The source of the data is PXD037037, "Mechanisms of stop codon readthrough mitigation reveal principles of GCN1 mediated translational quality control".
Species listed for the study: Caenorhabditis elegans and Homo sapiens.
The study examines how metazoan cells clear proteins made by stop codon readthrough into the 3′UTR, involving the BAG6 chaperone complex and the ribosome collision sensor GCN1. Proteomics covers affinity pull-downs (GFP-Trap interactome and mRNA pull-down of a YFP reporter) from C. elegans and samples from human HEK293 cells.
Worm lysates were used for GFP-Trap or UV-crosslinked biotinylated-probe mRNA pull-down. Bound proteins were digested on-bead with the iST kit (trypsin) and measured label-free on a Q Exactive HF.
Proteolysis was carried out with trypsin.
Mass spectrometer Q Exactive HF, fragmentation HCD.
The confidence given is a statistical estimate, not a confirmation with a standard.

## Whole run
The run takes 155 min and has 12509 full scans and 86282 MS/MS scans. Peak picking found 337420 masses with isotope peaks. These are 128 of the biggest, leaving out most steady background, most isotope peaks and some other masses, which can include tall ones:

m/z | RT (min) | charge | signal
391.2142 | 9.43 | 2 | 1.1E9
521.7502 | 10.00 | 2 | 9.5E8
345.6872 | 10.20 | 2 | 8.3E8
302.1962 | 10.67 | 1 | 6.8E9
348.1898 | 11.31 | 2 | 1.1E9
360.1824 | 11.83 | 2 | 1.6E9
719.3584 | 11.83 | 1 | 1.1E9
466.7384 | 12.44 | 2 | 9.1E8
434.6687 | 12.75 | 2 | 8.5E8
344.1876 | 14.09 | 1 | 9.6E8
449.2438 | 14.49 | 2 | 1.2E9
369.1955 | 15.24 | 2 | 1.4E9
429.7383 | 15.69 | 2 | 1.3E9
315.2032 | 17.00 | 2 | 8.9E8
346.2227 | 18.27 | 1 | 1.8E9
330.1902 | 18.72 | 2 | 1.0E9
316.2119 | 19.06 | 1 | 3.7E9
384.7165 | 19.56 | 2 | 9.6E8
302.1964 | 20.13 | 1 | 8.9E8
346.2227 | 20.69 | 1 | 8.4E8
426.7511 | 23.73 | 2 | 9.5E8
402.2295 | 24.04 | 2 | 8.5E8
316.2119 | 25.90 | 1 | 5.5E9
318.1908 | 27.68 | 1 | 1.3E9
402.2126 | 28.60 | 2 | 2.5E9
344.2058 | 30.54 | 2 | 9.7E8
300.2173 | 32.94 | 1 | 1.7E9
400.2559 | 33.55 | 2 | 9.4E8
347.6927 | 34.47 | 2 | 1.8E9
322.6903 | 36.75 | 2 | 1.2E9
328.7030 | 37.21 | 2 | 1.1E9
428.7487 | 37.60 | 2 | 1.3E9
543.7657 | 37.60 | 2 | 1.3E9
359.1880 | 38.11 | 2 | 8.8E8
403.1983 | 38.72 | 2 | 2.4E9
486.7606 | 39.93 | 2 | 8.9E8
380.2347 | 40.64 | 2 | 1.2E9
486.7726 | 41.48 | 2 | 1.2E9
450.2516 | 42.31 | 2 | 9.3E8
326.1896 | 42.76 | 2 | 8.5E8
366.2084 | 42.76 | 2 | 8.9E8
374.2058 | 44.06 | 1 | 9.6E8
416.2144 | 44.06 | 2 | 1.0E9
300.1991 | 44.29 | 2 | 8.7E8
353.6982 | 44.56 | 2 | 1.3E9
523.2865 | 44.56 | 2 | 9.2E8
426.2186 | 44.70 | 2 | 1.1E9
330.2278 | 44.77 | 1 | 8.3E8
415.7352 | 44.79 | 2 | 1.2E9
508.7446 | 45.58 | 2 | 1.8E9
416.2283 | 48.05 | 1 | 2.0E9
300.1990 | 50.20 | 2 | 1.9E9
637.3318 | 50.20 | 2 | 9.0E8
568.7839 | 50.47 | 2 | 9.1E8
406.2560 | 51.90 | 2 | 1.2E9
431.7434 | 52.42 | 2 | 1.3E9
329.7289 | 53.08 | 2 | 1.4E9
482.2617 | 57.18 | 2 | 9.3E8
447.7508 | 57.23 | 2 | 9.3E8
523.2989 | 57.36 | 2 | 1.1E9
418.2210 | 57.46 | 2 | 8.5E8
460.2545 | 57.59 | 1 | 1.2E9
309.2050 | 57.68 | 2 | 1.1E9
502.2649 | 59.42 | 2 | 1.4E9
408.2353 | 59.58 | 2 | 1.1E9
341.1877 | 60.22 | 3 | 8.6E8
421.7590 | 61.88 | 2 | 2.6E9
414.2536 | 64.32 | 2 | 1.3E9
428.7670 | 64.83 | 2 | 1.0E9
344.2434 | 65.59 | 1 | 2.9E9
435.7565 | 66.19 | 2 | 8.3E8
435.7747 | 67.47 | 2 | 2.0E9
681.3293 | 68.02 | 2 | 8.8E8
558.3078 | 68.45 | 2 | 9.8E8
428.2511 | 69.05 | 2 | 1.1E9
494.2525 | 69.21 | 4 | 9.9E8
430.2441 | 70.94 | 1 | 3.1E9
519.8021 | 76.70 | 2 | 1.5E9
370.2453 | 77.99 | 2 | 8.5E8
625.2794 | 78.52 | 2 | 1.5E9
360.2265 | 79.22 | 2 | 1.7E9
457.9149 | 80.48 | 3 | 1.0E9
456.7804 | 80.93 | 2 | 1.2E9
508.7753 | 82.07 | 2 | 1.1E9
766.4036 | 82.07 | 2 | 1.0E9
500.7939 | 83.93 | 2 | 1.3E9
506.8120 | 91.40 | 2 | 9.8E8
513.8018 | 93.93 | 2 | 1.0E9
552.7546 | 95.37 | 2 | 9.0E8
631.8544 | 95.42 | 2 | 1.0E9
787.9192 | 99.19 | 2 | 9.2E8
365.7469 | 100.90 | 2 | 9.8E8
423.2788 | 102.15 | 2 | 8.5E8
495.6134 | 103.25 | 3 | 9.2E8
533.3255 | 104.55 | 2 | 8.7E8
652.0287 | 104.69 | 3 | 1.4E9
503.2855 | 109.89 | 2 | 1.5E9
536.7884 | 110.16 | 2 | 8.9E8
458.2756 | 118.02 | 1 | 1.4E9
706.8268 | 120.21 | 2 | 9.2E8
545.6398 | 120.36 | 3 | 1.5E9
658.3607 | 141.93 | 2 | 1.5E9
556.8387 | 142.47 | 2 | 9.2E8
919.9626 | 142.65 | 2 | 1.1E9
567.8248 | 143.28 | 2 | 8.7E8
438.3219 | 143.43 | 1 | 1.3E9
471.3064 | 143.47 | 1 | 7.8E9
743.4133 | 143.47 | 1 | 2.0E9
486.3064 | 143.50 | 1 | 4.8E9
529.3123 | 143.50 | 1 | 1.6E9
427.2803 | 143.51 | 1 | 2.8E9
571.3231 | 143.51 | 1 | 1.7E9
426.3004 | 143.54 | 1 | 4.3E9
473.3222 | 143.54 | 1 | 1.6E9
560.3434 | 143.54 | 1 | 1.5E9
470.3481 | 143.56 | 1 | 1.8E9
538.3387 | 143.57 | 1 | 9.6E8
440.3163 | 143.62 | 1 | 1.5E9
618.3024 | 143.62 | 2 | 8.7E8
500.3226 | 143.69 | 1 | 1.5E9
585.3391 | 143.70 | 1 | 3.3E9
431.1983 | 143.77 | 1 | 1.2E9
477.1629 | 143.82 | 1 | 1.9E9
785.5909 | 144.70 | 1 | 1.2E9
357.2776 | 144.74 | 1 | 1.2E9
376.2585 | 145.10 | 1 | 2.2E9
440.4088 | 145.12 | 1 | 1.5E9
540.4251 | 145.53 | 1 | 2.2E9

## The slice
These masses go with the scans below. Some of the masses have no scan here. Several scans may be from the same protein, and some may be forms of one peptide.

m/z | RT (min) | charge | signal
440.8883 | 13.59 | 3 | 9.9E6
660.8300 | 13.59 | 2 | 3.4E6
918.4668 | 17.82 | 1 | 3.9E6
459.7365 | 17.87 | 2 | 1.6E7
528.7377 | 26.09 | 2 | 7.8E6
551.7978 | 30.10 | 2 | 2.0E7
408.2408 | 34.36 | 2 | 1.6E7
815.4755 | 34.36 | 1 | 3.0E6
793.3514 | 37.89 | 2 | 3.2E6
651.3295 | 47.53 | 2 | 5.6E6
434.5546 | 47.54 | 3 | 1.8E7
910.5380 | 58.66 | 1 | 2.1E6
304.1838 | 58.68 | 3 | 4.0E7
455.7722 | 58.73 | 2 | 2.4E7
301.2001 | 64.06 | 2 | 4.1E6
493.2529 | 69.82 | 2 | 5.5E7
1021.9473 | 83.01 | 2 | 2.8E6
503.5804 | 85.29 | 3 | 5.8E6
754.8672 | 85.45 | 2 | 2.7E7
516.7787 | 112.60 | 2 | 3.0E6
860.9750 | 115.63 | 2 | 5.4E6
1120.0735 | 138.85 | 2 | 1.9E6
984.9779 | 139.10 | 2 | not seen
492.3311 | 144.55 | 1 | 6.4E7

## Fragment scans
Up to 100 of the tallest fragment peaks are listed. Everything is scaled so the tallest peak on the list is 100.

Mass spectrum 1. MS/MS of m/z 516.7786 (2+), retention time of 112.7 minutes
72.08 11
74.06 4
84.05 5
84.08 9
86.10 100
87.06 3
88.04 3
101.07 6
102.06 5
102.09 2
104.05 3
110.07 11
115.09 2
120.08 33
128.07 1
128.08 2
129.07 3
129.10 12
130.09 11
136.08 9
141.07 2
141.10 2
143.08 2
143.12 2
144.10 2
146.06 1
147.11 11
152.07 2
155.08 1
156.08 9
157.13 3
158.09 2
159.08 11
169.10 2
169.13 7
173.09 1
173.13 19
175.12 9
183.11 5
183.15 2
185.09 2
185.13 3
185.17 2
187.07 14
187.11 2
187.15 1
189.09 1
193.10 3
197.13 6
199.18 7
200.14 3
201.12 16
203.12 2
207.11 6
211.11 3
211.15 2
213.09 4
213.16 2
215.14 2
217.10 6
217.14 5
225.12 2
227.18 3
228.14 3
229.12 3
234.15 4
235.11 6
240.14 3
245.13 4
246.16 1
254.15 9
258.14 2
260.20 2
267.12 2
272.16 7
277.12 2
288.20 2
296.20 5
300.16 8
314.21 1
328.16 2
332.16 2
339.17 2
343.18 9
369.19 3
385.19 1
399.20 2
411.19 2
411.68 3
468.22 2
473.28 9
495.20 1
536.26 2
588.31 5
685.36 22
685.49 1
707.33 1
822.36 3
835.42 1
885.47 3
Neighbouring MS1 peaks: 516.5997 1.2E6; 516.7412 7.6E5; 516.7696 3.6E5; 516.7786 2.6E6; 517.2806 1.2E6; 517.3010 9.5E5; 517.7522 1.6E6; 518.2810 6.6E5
Fragment assignments:
  175.12 y(1) +R
  246.16 y(2) +A
  473.28 y(4) +LN
  588.31 y(5) +D
  685.36 y(6) +P
  343.18 y(6)++
  885.47 y(8) +SL
  235.11 b(2) +FS
  158.09 y(1)-NH3
  217.10 b(2)-H2O
  207.11 a(2)
  86.10 immonium L/I
  87.06 immonium N
  88.04 immonium D
  120.08 immonium F
Top candidate: FSLPDLNAR, probability 0.99
From: Tat-binding homolog 7 (lex-1, P54816)
Likely co-fragmented peptide: DALLSIINGNHATAH, charge 3, m/z 516.27; its peaks: y(1) 156.08, b(2) 187.07, b(3) 300.16, y(3) 328.16, y(4) 399.20, y(5) 536.26

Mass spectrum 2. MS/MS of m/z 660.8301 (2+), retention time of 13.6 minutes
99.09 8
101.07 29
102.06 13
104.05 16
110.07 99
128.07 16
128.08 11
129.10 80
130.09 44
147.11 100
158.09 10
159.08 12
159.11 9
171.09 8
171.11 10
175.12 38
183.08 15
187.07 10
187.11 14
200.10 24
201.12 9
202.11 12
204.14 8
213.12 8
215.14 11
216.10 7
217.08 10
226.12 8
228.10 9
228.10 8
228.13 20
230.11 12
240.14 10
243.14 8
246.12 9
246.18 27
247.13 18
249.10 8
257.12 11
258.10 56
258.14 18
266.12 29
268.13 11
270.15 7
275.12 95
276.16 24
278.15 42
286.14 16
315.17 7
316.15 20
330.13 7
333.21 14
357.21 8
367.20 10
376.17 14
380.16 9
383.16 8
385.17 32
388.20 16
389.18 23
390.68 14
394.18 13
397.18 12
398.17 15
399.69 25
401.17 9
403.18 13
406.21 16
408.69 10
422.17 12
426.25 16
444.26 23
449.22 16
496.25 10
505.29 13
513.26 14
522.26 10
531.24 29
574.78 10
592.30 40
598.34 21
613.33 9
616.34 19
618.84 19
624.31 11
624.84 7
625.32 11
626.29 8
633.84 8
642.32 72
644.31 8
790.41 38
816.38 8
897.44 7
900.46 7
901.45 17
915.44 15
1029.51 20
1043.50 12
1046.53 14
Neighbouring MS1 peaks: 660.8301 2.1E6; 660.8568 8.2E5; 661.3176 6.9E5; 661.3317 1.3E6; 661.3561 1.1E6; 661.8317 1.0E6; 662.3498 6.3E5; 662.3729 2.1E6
Fragment assignments:
  147.11 y(1) +K
  278.15 y(2) +M
  406.21 y(3) +Q
  790.41 y(7)
  1046.53 y(9) +QQ
  592.30 y(10)++ +H
  275.12 b(2) +HH
  403.18 b(3) +Q
  531.24 b(4) +Q
  816.38 b(7) +PTS
  408.69 b(7)++
  915.44 b(8) +V
  1043.50 b(9) +Q
  522.26 b(9)++
  129.10 y(1)-H2O
  130.09 y(1)-NH3
  388.20 y(3)-H2O
  389.18 y(3)-NH3
  900.46 y(8)-H2O
  901.45 y(8)-NH3
  1029.51 y(9)-NH3
  385.17 b(3)-H2O
  399.69 b(7)-H2O++
  897.44 b(8)-H2O
  449.22 b(8)-H2O++
  247.13 a(2)
  159.11 int SV-CO
  187.11 int SV
  226.12 int QP
  228.13 int VQ
  266.12 int HQ
  268.13 int PTS-H2O
  286.14 int PTS
  315.17 int SVQ
  394.18 int HQQ
  513.26 int PTSVQ
  644.31 int PTSVQM
  101.07 immonium Q
  104.05 immonium M
  110.07 immonium H
Top candidate: HHQQPTSVQMK, probability 0.99
From: K Homology domain-containing protein (vgln-1, Q17832)

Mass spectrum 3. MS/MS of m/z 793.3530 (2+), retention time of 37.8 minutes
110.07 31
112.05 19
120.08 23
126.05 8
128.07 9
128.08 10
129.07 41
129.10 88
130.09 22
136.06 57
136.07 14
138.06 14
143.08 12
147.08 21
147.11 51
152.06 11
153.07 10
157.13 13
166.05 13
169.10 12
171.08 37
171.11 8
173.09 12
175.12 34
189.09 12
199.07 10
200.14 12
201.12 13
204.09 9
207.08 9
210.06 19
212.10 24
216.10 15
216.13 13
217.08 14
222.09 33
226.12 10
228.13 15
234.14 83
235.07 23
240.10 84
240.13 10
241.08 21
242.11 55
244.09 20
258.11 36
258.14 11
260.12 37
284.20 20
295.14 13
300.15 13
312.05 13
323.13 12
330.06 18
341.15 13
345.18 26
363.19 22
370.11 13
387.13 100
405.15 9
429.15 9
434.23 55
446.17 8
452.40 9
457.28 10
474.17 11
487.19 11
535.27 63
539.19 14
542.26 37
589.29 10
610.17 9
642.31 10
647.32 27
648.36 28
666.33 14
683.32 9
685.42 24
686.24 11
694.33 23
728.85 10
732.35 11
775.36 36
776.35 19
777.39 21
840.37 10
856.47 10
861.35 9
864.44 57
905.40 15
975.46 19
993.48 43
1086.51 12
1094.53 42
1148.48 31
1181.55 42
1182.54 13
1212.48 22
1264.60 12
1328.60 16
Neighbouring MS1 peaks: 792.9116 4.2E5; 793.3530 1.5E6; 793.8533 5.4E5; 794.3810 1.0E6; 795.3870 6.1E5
Fragment assignments:
  147.11 y(1) +K
  234.14 y(2) +S
  363.19 y(3) +E
  434.23 y(4) +A
  535.27 y(5) +T
  648.36 y(6) +L
  777.39 y(7) +E
  864.44 y(8) +S
  993.48 y(9) +E
  1094.53 y(10) +T
  1181.55 y(11) +S
  1328.60 y(12) +M[Oxidation]
  258.11 b(2) +EQ
  405.15 b(3) +M[Oxidation]
  129.10 y(1)-H2O
  130.09 y(1)-NH3
  216.13 y(2)-H2O
  345.18 y(3)-H2O
  975.46 y(9)-H2O
  1264.60 y(12)-CH4SO
  240.10 b(2)-H2O
  241.08 b(2)-NH3
  341.15 b(3)-CH4SO
  387.13 b(3)-H2O
  474.17 b(4)-H2O
Top candidate: EQM[Oxidation]STESELTAESK, probability 0.99
From: CHK kinase-like domain-containing protein (CELE_F59B1.10, Q8IA57)

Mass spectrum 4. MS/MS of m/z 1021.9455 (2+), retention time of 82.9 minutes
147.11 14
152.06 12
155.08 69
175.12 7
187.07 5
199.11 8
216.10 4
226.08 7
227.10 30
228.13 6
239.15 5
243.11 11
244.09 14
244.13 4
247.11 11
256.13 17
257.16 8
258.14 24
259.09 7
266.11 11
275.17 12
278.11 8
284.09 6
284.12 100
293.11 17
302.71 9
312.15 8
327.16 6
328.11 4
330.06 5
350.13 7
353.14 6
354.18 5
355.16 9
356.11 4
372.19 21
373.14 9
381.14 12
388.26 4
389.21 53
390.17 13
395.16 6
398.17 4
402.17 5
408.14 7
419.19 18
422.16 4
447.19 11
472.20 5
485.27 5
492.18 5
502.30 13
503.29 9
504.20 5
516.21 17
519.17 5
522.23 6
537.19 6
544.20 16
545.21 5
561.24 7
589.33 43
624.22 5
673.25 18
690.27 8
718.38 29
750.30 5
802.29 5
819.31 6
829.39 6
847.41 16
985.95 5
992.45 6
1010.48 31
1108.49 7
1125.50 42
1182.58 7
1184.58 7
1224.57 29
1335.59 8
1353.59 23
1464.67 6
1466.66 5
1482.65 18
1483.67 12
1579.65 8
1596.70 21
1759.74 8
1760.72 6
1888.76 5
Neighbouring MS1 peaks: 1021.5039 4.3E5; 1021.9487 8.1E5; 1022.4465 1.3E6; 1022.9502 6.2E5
Fragment assignments:
  147.11 y(1) +K
  275.17 y(2) +Q
  389.21 y(3) +N
  502.30 y(4) +L
  589.33 y(5) +S
  718.38 y(6) +E
  847.41 y(7) +E
  1010.48 y(8) +Y
  1125.50 y(9) +D
  1224.57 y(10) +V
  1482.65 y(12) +EE
  1596.70 y(13) +N
  1759.74 y(14) +Y
  155.08 b(2) +GP
  284.12 b(3) +E
  447.19 b(4) +Y
  561.24 b(5) +N
  690.27 b(6) +E
  819.31 b(7) +E
  257.16 y(2)-H2O
  258.14 y(2)-NH3
  372.19 y(3)-NH3
  485.27 y(4)-NH3
  829.39 y(7)-H2O
  1108.49 y(9)-NH3
  1335.59 y(11)-H2O
  1579.65 y(13)-NH3
  266.11 b(3)-H2O
  544.20 b(5)-NH3
  673.25 b(6)-NH3
  802.29 b(7)-NH3
  256.13 a(3)
  419.19 a(4)
  199.11 int PE-CO
  216.10 int NE-CO
  226.08 int NE-H2O
  227.10 int PE
  228.13 int LN
  243.11 int NQ
  244.09 int NE
  259.09 int EE
  278.11 int YN
  293.11 int EY
  373.14 int NEE
  390.17 int PEY
  408.14 int DYE
  422.16 int YEE
  472.20 int NEEV
  537.19 int DYEE
Top candidate: GPEYNEEVDYEESLNQK, probability 0.99
From: Inosine/uridine-preferring nucleoside hydrolase domain-containing protein (CELE_F13H8.3, Q19431)

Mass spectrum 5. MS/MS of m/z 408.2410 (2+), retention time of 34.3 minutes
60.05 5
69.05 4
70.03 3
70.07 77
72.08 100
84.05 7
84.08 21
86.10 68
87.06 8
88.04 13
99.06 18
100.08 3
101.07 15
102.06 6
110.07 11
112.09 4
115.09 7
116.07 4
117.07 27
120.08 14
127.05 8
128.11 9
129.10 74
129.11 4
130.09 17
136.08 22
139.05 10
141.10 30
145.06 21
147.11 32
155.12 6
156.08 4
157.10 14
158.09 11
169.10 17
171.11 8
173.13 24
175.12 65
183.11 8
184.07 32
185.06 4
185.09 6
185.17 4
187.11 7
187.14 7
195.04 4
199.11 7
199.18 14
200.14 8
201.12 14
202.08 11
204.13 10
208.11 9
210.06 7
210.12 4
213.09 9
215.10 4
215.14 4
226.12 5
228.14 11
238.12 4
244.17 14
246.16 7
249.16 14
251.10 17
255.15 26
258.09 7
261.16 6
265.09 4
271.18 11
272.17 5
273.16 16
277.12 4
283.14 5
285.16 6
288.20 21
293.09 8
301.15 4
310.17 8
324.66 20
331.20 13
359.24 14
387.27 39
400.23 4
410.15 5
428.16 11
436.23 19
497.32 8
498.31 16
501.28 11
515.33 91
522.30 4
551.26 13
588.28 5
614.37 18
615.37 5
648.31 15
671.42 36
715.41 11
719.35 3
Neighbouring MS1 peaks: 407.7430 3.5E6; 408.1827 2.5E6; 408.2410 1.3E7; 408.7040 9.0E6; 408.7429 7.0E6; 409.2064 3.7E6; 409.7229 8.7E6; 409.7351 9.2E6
Fragment assignments:
  175.12 y(1) +R
  288.20 y(2) +I
  387.27 y(3) +V
  515.33 y(4) +Q
  671.42 y(6) +GV
  145.06 b(2) +GS
  202.08 b(3) +G
  301.15 b(4) +V
  158.09 y(1)-NH3
  271.18 y(2)-NH3
  497.32 y(4)-H2O
  498.31 y(4)-NH3
  127.05 b(2)-H2O
  184.07 b(3)-H2O
  283.14 b(4)-H2O
  117.07 a(2)
  273.16 a(4)
  285.16 int GVQ
  60.05 immonium S
  72.08 immonium V
  84.05 immonium Q-NH3
  86.10 immonium L/I
  101.07 immonium Q
  112.09 immonium R-NH3
  129.11 immonium R
Top candidate: GSGVQVIR, probability 0.90
From: K Homology domain-containing protein (vgln-1, Q17832)

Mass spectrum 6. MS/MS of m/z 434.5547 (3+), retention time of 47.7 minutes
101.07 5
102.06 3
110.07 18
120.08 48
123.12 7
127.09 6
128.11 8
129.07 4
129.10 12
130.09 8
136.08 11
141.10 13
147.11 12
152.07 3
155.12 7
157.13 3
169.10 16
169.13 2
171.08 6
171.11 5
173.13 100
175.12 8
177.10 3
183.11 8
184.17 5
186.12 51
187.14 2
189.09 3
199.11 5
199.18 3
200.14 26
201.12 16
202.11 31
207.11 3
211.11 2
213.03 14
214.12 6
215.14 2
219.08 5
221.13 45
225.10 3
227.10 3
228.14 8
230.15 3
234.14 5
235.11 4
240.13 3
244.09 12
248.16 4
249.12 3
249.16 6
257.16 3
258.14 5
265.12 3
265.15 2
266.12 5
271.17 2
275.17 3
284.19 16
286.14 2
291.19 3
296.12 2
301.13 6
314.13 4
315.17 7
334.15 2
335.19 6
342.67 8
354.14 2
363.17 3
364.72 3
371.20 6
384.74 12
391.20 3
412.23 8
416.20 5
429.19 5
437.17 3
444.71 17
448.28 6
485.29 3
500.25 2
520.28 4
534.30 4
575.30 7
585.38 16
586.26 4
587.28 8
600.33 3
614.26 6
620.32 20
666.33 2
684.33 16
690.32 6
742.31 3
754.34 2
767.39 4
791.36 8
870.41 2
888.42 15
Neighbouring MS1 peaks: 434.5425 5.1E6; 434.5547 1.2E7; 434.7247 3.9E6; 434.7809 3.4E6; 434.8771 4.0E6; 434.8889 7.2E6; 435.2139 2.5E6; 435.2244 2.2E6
Fragment assignments:
  147.11 y(1) +K
  275.17 y(2) +Q
  412.23 y(3) +H
  575.30 y(4) +Y
  690.32 y(5) +D
  888.42 y(7) +PT
  444.71 y(7)++
  201.12 b(2) +SI
  315.17 b(3) +N
  129.10 y(1)-H2O
  130.09 y(1)-NH3
  257.16 y(2)-H2O
  258.14 y(2)-NH3
  870.41 y(7)-H2O
  183.11 b(2)-H2O
  173.13 a(2)
  296.12 int PTD-H2O
  314.13 int PTD
  429.19 int YHQ
  614.26 int PTDYH
  742.31 int PTDYHQ
  101.07 immonium Q
  110.07 immonium H
  136.08 immonium Y
Top candidate: SINVPTDYHQK, probability 0.99
From: K Homology domain-containing protein (vgln-1, Q17832)

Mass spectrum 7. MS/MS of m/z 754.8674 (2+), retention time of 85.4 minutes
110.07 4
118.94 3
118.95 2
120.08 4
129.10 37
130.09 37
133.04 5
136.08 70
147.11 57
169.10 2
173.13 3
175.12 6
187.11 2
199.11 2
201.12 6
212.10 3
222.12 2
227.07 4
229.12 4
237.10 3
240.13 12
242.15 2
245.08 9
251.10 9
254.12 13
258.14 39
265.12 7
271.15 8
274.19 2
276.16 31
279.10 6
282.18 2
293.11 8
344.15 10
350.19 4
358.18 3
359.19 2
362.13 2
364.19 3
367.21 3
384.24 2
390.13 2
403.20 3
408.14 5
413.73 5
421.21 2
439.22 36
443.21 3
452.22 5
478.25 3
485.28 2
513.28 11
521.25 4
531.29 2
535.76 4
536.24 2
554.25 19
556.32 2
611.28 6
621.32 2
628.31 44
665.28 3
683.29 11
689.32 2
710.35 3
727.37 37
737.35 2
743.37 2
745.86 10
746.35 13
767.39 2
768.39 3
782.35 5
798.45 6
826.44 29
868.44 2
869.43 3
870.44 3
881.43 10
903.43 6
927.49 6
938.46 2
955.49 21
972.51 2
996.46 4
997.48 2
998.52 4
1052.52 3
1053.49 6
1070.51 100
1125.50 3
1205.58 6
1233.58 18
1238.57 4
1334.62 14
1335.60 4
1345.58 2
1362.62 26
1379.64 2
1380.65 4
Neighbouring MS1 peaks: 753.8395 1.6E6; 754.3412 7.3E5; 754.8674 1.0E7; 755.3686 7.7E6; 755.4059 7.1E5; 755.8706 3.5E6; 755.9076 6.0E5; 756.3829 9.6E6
Fragment assignments:
  147.11 y(1) +K
  276.16 y(2) +E
  439.22 y(3) +Y
  554.25 y(4) +D
  683.29 y(5) +E
  782.35 y(6) +V
  881.43 y(7) +V
  996.46 y(8) +D
  1125.50 y(9) +E
  1238.57 y(10) +I
  271.15 b(2) +NR
  384.24 b(3) +I
  513.28 b(4) +E
  628.31 b(5) +D
  727.37 b(6) +V
  364.19 b(6)++
  826.44 b(7) +V
  413.73 b(7)++
  955.49 b(8) +E
  478.25 b(8)++
  1070.51 b(9) +D
  535.76 b(9)++
  1233.58 b(10) +Y
  1362.62 b(11) +E
  129.10 y(1)-H2O
  130.09 y(1)-NH3
  258.14 y(2)-H2O
  421.21 y(3)-H2O
  536.24 y(4)-H2O
  665.28 y(5)-H2O
  254.12 b(2)-NH3
  367.21 b(3)-NH3
  611.28 b(5)-NH3
  710.35 b(6)-NH3
  938.46 b(8)-NH3
  1053.49 b(9)-NH3
  1345.58 b(11)-NH3
  485.28 a(4)
  798.45 a(7)
  927.49 a(8)
  1205.58 a(10)
  1334.62 a(11)
  745.86 precursor-H2O++
  746.35 precursor-NH3++
  201.12 int VE-CO
  227.07 int ED-H2O
  229.12 int VE
  245.08 int ED
  251.10 int DY-CO
  265.12 int YE-CO
  279.10 int DY
  293.11 int YE
  344.15 int EDV
  390.13 int EDY-H2O
  408.14 int EDY
  443.21 int EDVV
  136.08 immonium Y
Top candidate: NRIEDVVEDYEK, probability 0.99
From: K Homology domain-containing protein (vgln-1, Q17832)

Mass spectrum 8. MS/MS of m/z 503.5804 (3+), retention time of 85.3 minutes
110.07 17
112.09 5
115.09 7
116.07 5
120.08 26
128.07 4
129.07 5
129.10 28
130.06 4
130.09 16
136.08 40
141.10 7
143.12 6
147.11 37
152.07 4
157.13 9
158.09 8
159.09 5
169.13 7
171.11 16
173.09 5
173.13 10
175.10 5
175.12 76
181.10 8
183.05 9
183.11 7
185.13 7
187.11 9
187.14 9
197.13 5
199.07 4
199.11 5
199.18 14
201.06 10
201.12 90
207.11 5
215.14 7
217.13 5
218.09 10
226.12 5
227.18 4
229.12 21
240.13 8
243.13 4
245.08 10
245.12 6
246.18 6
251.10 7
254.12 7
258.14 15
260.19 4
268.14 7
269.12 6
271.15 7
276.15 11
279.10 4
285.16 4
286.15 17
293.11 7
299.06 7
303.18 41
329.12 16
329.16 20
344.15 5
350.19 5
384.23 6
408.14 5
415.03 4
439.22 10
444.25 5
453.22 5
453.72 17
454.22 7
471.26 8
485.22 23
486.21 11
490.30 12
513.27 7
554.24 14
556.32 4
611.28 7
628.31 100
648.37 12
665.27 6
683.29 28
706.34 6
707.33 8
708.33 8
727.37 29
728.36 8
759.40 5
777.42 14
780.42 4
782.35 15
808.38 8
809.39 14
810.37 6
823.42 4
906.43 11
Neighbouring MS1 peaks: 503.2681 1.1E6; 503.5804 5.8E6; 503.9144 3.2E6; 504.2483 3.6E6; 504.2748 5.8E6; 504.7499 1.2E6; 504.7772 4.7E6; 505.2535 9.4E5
The same neutral mass as scan 7, in a different charge state and at about the same time. Shared peaks include that scan's b(5), b(6), y(1), y(2), y(3), y(4), y(5) and y(6).
Fragment assignments:
  147.11 y(1) +K
  276.15 y(2) +E
  439.22 y(3) +Y
  554.24 y(4) +D
  683.29 y(5) +E
  782.35 y(6) +V
  271.15 b(2) +NR
  384.23 b(3) +I
  513.27 b(4) +E
  628.31 b(5) +D
  727.37 b(6) +V
  129.10 y(1)-H2O
  130.09 y(1)-NH3
  258.14 y(2)-H2O
  665.27 y(5)-H2O
  254.12 b(2)-NH3
  611.28 b(5)-NH3
  408.14 int EDY
  112.09 immonium R-NH3
  136.08 immonium Y
Top candidate: NRIEDVVEDYEK, probability 0.99
From: K Homology domain-containing protein (vgln-1, Q17832)

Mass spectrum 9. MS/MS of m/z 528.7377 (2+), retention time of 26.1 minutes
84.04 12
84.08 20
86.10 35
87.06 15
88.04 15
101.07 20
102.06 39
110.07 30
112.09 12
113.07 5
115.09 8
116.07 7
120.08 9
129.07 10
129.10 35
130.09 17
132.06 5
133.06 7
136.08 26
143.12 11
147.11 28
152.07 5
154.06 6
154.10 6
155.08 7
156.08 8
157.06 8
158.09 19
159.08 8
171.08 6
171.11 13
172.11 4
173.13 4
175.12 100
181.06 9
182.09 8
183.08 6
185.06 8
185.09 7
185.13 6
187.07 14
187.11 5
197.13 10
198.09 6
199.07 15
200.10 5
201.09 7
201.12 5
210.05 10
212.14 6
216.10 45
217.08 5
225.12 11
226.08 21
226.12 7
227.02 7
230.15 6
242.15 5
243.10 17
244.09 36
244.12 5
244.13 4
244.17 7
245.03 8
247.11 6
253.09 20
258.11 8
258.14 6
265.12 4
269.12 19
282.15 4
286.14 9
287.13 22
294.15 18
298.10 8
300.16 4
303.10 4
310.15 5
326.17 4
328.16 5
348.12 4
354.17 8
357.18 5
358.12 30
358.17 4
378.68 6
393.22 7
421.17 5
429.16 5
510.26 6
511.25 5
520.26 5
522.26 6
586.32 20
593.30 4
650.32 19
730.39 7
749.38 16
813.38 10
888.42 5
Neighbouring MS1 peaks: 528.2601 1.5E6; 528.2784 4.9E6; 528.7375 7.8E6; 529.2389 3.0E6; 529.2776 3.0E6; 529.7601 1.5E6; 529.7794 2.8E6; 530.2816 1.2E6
Fragment assignments:
  147.11 y(1) +K
  294.15 y(2) +M[Oxidation]
  393.22 y(3) +V
  522.26 y(4) +E
  593.30 y(5) +A
  650.32 y(6) +G
  813.38 y(7) +Y
  244.09 b(2) +NE
  129.10 y(1)-H2O
  130.09 y(1)-NH3
  230.15 y(2)-CH4SO
  586.32 y(6)-CH4SO
  749.38 y(7)-CH4SO
  226.08 b(2)-H2O
  87.06 a(1)
  216.10 a(2)
  258.11 int GAE
  282.15 int AEV-H2O
  300.16 int AEV
  357.18 int GAEV
  421.17 int EYGA
  84.04 immonium E-H2O
  84.08 immonium K-NH3
  102.06 immonium E
  136.08 immonium Y
Top candidate: NEYGAEVM[Oxidation]K, probability 0.99
From: Nuclear protein localization protein 4 homolog 1 (npl-4.1, H2KYU6) (or a close relative)

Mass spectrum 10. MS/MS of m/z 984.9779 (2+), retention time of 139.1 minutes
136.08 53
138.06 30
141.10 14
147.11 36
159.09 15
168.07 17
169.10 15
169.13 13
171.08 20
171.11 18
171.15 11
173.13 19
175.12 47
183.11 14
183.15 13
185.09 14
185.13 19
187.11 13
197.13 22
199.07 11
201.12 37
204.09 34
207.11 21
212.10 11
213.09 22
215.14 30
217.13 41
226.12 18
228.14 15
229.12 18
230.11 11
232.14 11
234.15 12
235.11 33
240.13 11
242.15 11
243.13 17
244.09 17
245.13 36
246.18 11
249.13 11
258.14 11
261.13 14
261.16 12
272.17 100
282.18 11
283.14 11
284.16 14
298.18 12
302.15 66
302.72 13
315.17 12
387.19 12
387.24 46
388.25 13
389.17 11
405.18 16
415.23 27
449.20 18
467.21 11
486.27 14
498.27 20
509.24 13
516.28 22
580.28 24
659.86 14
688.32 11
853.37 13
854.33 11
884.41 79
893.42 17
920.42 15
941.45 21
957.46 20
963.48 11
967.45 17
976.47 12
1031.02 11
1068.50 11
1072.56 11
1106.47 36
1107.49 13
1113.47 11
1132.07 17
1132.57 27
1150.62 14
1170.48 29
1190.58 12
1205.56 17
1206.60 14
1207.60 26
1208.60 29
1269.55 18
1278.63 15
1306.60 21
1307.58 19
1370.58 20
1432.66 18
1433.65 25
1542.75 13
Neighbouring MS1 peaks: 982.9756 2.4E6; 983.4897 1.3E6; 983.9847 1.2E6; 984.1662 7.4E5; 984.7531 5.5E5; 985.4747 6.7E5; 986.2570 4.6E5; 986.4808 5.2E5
Fragment assignments:
  147.11 y(1) +K
  234.15 y(2) +S
  509.24 y(4) +QM[Oxidation]
  580.28 y(5) +A
  853.37 y(8) +TGD
  1113.47 y(10) +EM
  1170.48 y(11) +G
  1269.55 y(12) +V
  1370.58 y(13) +T
  185.13 b(2) +LA
  282.18 b(3) +P
  486.27 b(5) +FG
  516.28 y(5)-CH4SO
  688.32 y(7)-CH4SO
  1306.60 y(13)-CH4SO
  884.41 y(17)-NH3++
  976.47 precursor-NH3++
Top candidate: LAPFGITVGEMTGDAQM[Oxidation]SK, probability 0.99
From: U5 small nuclear ribonucleoprotein 200 kDa helicase (snrp-200, Q9U2G0)

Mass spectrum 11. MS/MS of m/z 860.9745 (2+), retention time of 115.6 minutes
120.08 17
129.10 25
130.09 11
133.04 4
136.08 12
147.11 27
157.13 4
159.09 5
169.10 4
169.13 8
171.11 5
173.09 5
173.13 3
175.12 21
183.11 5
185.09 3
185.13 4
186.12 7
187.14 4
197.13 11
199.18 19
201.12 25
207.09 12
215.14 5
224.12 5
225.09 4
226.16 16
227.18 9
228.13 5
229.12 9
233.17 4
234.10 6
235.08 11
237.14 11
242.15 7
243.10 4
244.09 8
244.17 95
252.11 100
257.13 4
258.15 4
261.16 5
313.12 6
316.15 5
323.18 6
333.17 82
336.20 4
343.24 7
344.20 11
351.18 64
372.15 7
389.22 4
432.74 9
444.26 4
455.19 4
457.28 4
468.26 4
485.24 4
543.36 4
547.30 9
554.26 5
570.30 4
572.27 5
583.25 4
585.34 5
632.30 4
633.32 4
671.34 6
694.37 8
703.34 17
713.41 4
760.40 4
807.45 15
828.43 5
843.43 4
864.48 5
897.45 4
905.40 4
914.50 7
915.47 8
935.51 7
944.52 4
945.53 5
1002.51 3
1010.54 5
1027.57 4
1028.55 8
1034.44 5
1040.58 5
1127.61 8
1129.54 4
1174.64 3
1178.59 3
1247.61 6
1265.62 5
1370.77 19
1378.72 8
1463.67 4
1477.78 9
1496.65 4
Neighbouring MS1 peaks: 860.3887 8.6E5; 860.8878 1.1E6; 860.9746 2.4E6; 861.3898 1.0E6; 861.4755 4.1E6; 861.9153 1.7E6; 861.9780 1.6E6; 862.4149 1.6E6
Fragment assignments:
  147.11 y(1) +K
  244.17 y(2) +P
  343.24 y(3) +V
  543.36 y(5) +SL
  914.50 y(9)
  1027.57 y(10) +I
  1174.64 y(11) +F
  1370.77 y(13) +PV
  252.11 b(2) +HN
  351.18 b(3) +V
  547.30 b(5) +PV
  694.37 b(6) +F
  807.45 b(7) +I
  864.48 b(8) +G
  432.74 b(8)++
  935.51 b(9) +A
  468.26 b(9)++
  1178.59 b(11) +QD
  1265.62 b(12) +S
  633.32 b(12)++
  1378.72 b(13) +L
  1477.78 b(14) +V
  129.10 y(1)-H2O
  130.09 y(1)-NH3
  226.16 y(2)-H2O
  1010.54 y(10)-NH3
  234.10 b(2)-H2O
  235.08 b(2)-NH3
  333.17 b(3)-H2O
  1247.61 b(12)-H2O
  224.12 a(2)
  323.18 a(3)
  169.13 int VP-CO
  171.11 int IG
  173.13 int SL-CO
  183.11 int SL-H2O
  197.13 int VP
  201.12 int SL
  233.17 int FI-CO
  242.15 int IGA
  244.09 int QD
  257.13 int GAQ
  261.16 int FI
  316.15 int DSL
  344.20 int PVF
  372.15 int GAQD
  389.22 int FIGA
  457.28 int PVFI
  585.34 int PVFIGA
  120.08 immonium F
Top candidate: HNVPVFIGAQDSLVPK, probability 0.99
From: Inosine/uridine-preferring nucleoside hydrolase domain-containing protein (CELE_F13H8.3, Q19431)

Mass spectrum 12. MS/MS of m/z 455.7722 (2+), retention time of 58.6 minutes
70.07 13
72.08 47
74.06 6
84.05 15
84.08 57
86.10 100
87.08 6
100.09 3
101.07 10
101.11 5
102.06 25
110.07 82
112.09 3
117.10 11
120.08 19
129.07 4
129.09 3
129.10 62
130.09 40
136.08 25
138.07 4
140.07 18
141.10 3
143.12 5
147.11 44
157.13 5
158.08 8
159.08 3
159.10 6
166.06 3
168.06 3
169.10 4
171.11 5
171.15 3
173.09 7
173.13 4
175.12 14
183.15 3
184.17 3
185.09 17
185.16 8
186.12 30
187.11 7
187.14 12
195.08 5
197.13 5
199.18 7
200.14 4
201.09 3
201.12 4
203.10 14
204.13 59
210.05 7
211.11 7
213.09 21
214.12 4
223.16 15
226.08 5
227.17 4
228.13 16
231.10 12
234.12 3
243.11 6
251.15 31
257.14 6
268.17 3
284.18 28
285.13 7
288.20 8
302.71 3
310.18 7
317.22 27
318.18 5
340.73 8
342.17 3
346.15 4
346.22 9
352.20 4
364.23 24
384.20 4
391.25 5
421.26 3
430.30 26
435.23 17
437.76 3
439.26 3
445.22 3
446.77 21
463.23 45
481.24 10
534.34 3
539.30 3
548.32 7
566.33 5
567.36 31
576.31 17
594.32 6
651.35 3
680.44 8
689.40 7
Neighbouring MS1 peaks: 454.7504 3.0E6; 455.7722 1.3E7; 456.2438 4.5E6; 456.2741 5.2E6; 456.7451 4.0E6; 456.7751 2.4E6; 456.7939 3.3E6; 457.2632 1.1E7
Fragment assignments:
  147.11 y(1) +K
  204.13 y(2) +G
  317.22 y(3) +L
  430.30 y(4) +L
  567.36 y(5) +H
  284.18 y(5)++
  680.44 y(6) +I
  340.73 y(6)++
  391.25 y(7)++ +T
  231.10 b(2) +ET
  481.24 b(4) +IH
  594.32 b(5) +L
  129.10 y(1)-H2O
  130.09 y(1)-NH3
  186.12 y(2)-H2O
  187.11 y(2)-NH3
  213.09 b(2)-H2O
  463.23 b(4)-H2O
  576.31 b(5)-H2O
  689.40 b(6)-H2O
  102.06 a(1)
  203.10 a(2)
  566.33 a(5)
  446.77 precursor-H2O++
  143.12 int LG-CO
  171.11 int LG
  199.18 int LL-CO
  223.16 int IH-CO
  227.17 int LL
  251.15 int IH
  352.20 int TIH
  364.23 int IHL
  421.26 int HLLG
  74.06 immonium T
  84.05 immonium E-H2O
  84.08 immonium K-NH3
  86.10 immonium L/I
  101.11 immonium K
  110.07 immonium H
Top candidate: ETIHLLGK, probability 0.99
From: K Homology domain-containing protein (vgln-1, Q17832)

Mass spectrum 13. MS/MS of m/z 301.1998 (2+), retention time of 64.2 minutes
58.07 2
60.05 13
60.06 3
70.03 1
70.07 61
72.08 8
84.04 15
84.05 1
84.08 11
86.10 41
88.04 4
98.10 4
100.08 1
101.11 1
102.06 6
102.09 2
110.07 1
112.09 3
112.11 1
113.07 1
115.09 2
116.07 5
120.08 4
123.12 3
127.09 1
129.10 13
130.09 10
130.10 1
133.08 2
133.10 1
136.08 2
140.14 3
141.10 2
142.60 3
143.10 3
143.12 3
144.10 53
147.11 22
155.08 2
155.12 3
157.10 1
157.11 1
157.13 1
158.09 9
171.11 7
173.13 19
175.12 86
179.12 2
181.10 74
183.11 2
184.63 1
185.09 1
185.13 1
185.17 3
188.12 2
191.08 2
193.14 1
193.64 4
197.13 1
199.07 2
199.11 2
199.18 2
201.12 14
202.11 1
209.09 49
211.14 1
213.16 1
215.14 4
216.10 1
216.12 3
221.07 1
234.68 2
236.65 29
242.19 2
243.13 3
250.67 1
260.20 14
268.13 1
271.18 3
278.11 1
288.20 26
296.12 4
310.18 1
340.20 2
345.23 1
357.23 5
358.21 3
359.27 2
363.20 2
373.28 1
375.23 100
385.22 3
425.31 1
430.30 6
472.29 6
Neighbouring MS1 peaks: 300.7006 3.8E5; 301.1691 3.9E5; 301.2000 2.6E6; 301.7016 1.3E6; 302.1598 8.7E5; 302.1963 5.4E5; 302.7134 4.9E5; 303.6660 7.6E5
Fragment assignments: -
Top candidate: unidentified

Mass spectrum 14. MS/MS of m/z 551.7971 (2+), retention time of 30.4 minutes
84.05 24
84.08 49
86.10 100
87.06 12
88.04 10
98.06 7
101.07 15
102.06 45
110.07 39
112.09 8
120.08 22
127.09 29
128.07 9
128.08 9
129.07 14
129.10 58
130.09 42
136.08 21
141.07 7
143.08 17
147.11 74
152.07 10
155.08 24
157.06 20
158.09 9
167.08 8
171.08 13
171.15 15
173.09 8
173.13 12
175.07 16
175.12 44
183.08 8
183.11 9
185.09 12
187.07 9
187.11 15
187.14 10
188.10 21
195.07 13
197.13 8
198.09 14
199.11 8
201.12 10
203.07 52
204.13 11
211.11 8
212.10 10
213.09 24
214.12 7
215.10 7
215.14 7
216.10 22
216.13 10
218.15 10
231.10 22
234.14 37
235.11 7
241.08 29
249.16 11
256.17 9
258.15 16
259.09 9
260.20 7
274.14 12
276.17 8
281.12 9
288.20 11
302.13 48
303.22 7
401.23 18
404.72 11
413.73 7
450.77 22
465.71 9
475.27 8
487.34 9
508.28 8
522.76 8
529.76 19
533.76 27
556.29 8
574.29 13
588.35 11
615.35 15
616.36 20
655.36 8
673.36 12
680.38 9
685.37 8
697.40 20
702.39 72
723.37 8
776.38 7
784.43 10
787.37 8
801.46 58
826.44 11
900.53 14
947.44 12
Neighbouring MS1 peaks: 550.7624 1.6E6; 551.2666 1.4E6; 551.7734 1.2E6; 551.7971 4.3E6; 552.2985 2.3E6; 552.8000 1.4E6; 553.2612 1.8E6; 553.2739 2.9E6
Fragment assignments:
  147.11 y(1) +K
  475.27 y(4) +RGD
  588.35 y(5) +I
  702.39 y(6) +N
  801.46 y(7) +V
  401.23 y(7)++
  900.53 y(8) +V
  450.77 y(8)++
  508.28 y(9)++ +D
  203.07 b(2) +SD
  302.13 b(3) +V
  784.43 b(7)
  129.10 y(1)-H2O
  130.09 y(1)-NH3
  685.37 y(6)-NH3
  175.07 a(2)
  274.14 a(3)
  84.08 immonium K-NH3
  86.10 immonium L/I
  87.06 immonium N
  88.04 immonium D
  112.09 immonium R-NH3
Top candidate: SDVVNIRGDK, probability 0.99
From: K Homology domain-containing protein (vgln-1, Q17832)

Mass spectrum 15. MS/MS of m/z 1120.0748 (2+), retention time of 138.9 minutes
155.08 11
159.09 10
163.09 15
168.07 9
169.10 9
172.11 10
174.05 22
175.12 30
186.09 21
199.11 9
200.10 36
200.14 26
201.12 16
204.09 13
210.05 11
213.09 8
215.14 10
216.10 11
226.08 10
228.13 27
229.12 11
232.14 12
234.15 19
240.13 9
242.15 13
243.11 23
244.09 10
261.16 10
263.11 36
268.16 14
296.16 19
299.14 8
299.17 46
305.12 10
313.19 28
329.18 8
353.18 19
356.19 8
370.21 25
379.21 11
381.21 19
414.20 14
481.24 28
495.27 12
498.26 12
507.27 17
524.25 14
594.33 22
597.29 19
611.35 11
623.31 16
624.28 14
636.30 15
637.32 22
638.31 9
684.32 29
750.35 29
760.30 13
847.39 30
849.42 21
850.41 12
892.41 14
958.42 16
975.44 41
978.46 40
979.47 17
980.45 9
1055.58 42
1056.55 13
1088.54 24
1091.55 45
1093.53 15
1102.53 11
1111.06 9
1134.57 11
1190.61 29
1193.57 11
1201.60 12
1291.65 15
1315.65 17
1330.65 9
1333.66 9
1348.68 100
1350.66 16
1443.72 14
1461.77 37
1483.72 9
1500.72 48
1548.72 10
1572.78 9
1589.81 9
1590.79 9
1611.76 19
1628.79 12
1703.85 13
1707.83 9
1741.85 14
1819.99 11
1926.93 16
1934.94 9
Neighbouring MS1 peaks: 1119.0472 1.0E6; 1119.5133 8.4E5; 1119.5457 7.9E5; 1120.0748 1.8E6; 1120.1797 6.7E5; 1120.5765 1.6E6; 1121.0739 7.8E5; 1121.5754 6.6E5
Fragment assignments:
  234.15 y(2) +SK
  381.21 y(3) +F
  597.29 y(5) +SE
  684.32 y(6) +S
  847.39 y(7) +Y
  975.44 y(8) +Q
  1088.54 y(9) +I
  1201.60 y(10) +L
  1315.65 y(11) +N
  1443.72 y(13) +GA
  1500.72 y(14) +G
  1628.79 y(15) +Q
  1741.85 y(16) +L
  1926.93 y(18) +GQ
  200.10 b(2) +QA
  313.19 b(3) +I
  370.21 b(4) +G
  498.26 b(5) +Q
  611.35 b(6) +L
  958.42 y(8)-NH3
  1483.72 y(14)-NH3
  1611.76 y(15)-NH3
  296.16 b(3)-NH3
  353.18 b(4)-NH3
  481.24 b(5)-NH3
  594.33 b(6)-NH3
  1134.57 b(12)-NH3
  172.11 a(2)
  1111.06 precursor-H2O++
  242.15 int AIG
  243.11 int QGG
  299.17 int IGQ
  356.19 int LQGG
Top candidate: QAIGQLQGGANLIQYSSEFSK, probability 0.99
From: Nuclear protein localization protein 4 homolog 1 (npl-4.1, H2KYU6)

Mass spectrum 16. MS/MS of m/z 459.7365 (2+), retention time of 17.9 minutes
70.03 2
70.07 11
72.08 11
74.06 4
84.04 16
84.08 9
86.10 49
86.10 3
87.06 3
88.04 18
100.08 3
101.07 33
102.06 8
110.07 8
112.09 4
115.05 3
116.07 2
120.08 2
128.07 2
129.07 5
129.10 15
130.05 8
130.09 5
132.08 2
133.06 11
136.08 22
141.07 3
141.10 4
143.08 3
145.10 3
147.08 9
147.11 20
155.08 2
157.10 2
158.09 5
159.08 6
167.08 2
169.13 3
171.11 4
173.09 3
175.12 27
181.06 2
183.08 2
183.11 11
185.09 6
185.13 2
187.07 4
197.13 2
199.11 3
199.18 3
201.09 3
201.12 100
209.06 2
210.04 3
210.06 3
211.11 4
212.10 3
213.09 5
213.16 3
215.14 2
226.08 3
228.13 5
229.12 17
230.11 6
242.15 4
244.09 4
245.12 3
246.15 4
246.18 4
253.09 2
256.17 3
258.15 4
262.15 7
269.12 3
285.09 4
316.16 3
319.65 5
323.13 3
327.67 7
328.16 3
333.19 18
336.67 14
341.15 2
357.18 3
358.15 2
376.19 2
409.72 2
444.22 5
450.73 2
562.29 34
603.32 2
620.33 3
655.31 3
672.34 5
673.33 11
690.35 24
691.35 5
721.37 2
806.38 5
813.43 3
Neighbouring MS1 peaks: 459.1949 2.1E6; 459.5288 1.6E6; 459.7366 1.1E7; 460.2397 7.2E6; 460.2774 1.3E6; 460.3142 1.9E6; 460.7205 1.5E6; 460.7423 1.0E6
Fragment assignments:
  175.12 y(1) +R
  262.15 y(2) +S
  333.19 y(3) +A
  562.29 y(5) +TQ
  690.35 y(6) +Q
  229.12 b(2) +DL
  357.18 b(3) +Q
  158.09 y(1)-NH3
  245.12 y(2)-NH3
  316.16 y(3)-NH3
  444.22 y(4)-NH3
  672.34 y(6)-H2O
  673.33 y(6)-NH3
  336.67 y(6)-H2O++
  211.11 b(2)-H2O
  88.04 a(1)
  201.12 a(2)
  450.73 precursor-H2O++
  141.07 int AS-H2O
  159.08 int AS
  212.10 int QT-H2O
  230.11 int QT
  242.15 int LQ
  74.06 immonium T
  84.04 immonium Q-NH3
  86.10 immonium L/I
  101.07 immonium Q
  112.09 immonium R-NH3
Top candidate: DLQTQASR, probability 0.95
From: K Homology domain-containing protein (vgln-1, Q17832)

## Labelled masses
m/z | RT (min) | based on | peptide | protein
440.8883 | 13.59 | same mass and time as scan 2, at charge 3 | HHQQPTSVQMK | vgln-1
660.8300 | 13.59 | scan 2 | HHQQPTSVQMK | vgln-1
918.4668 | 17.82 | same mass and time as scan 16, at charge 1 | DLQTQASR | vgln-1
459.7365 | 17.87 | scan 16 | DLQTQASR | vgln-1
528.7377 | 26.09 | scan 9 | NEYGAEVM[Oxidation]K | npl-4.1 (or a close relative)
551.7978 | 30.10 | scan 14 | SDVVNIRGDK | vgln-1
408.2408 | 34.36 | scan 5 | GSGVQVIR | vgln-1
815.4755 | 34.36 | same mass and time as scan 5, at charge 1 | GSGVQVIR | vgln-1
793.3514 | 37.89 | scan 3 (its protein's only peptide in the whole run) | EQM[Oxidation]STESELTAESK | CHK kinase-like domain-containing protein (Q8IA57) (rests on one peptide)
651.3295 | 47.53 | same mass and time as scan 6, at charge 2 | SINVPTDYHQK | vgln-1
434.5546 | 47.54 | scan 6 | SINVPTDYHQK | vgln-1
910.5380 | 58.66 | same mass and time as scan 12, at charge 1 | ETIHLLGK | vgln-1
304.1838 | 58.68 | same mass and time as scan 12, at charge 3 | ETIHLLGK | vgln-1
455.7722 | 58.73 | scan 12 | ETIHLLGK | vgln-1
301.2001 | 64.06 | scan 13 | unassigned | -
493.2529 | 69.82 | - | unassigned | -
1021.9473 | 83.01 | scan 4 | GPEYNEEVDYEESLNQK | Inosine/uridine-preferring nucleoside hydrolase domain-containing protein (Q19431)
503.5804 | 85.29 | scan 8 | NRIEDVVEDYEK | vgln-1
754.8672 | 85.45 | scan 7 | NRIEDVVEDYEK | vgln-1
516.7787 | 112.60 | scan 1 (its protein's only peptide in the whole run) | FSLPDLNAR | lex-1 (rests on one peptide)
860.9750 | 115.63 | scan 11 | HNVPVFIGAQDSLVPK | Inosine/uridine-preferring nucleoside hydrolase domain-containing protein (Q19431)
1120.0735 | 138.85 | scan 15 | QAIGQLQGGANLIQYSSEFSK | npl-4.1
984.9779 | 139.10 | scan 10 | LAPFGITVGEMTGDAQM[Oxidation]SK | snrp-200
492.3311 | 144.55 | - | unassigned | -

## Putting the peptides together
- Scans 2, 5, 6, 7, 8, 12, 14 and 16: 7 peptides of K Homology domain-containing protein (vgln-1, Q17832). These scans cover residues 131-138, 510-517, 534-543, 755-762, 844-855, 1010-1020 and 1171-1181 of its 1220 residues.
- Scans 4 and 11: 2 peptides of Inosine/uridine-preferring nucleoside hydrolase domain-containing protein (CELE_F13H8.3, Q19431). These scans cover residues 79-94 and 225-241 of its 374 residues.
- Scans 9 and 15: 2 peptides of Nuclear protein localization protein 4 homolog 1 (npl-4.1, H2KYU6). These scans cover residues 335-343 and 388-408 of its 529 residues. 1 of the peptides could also come from a close relative.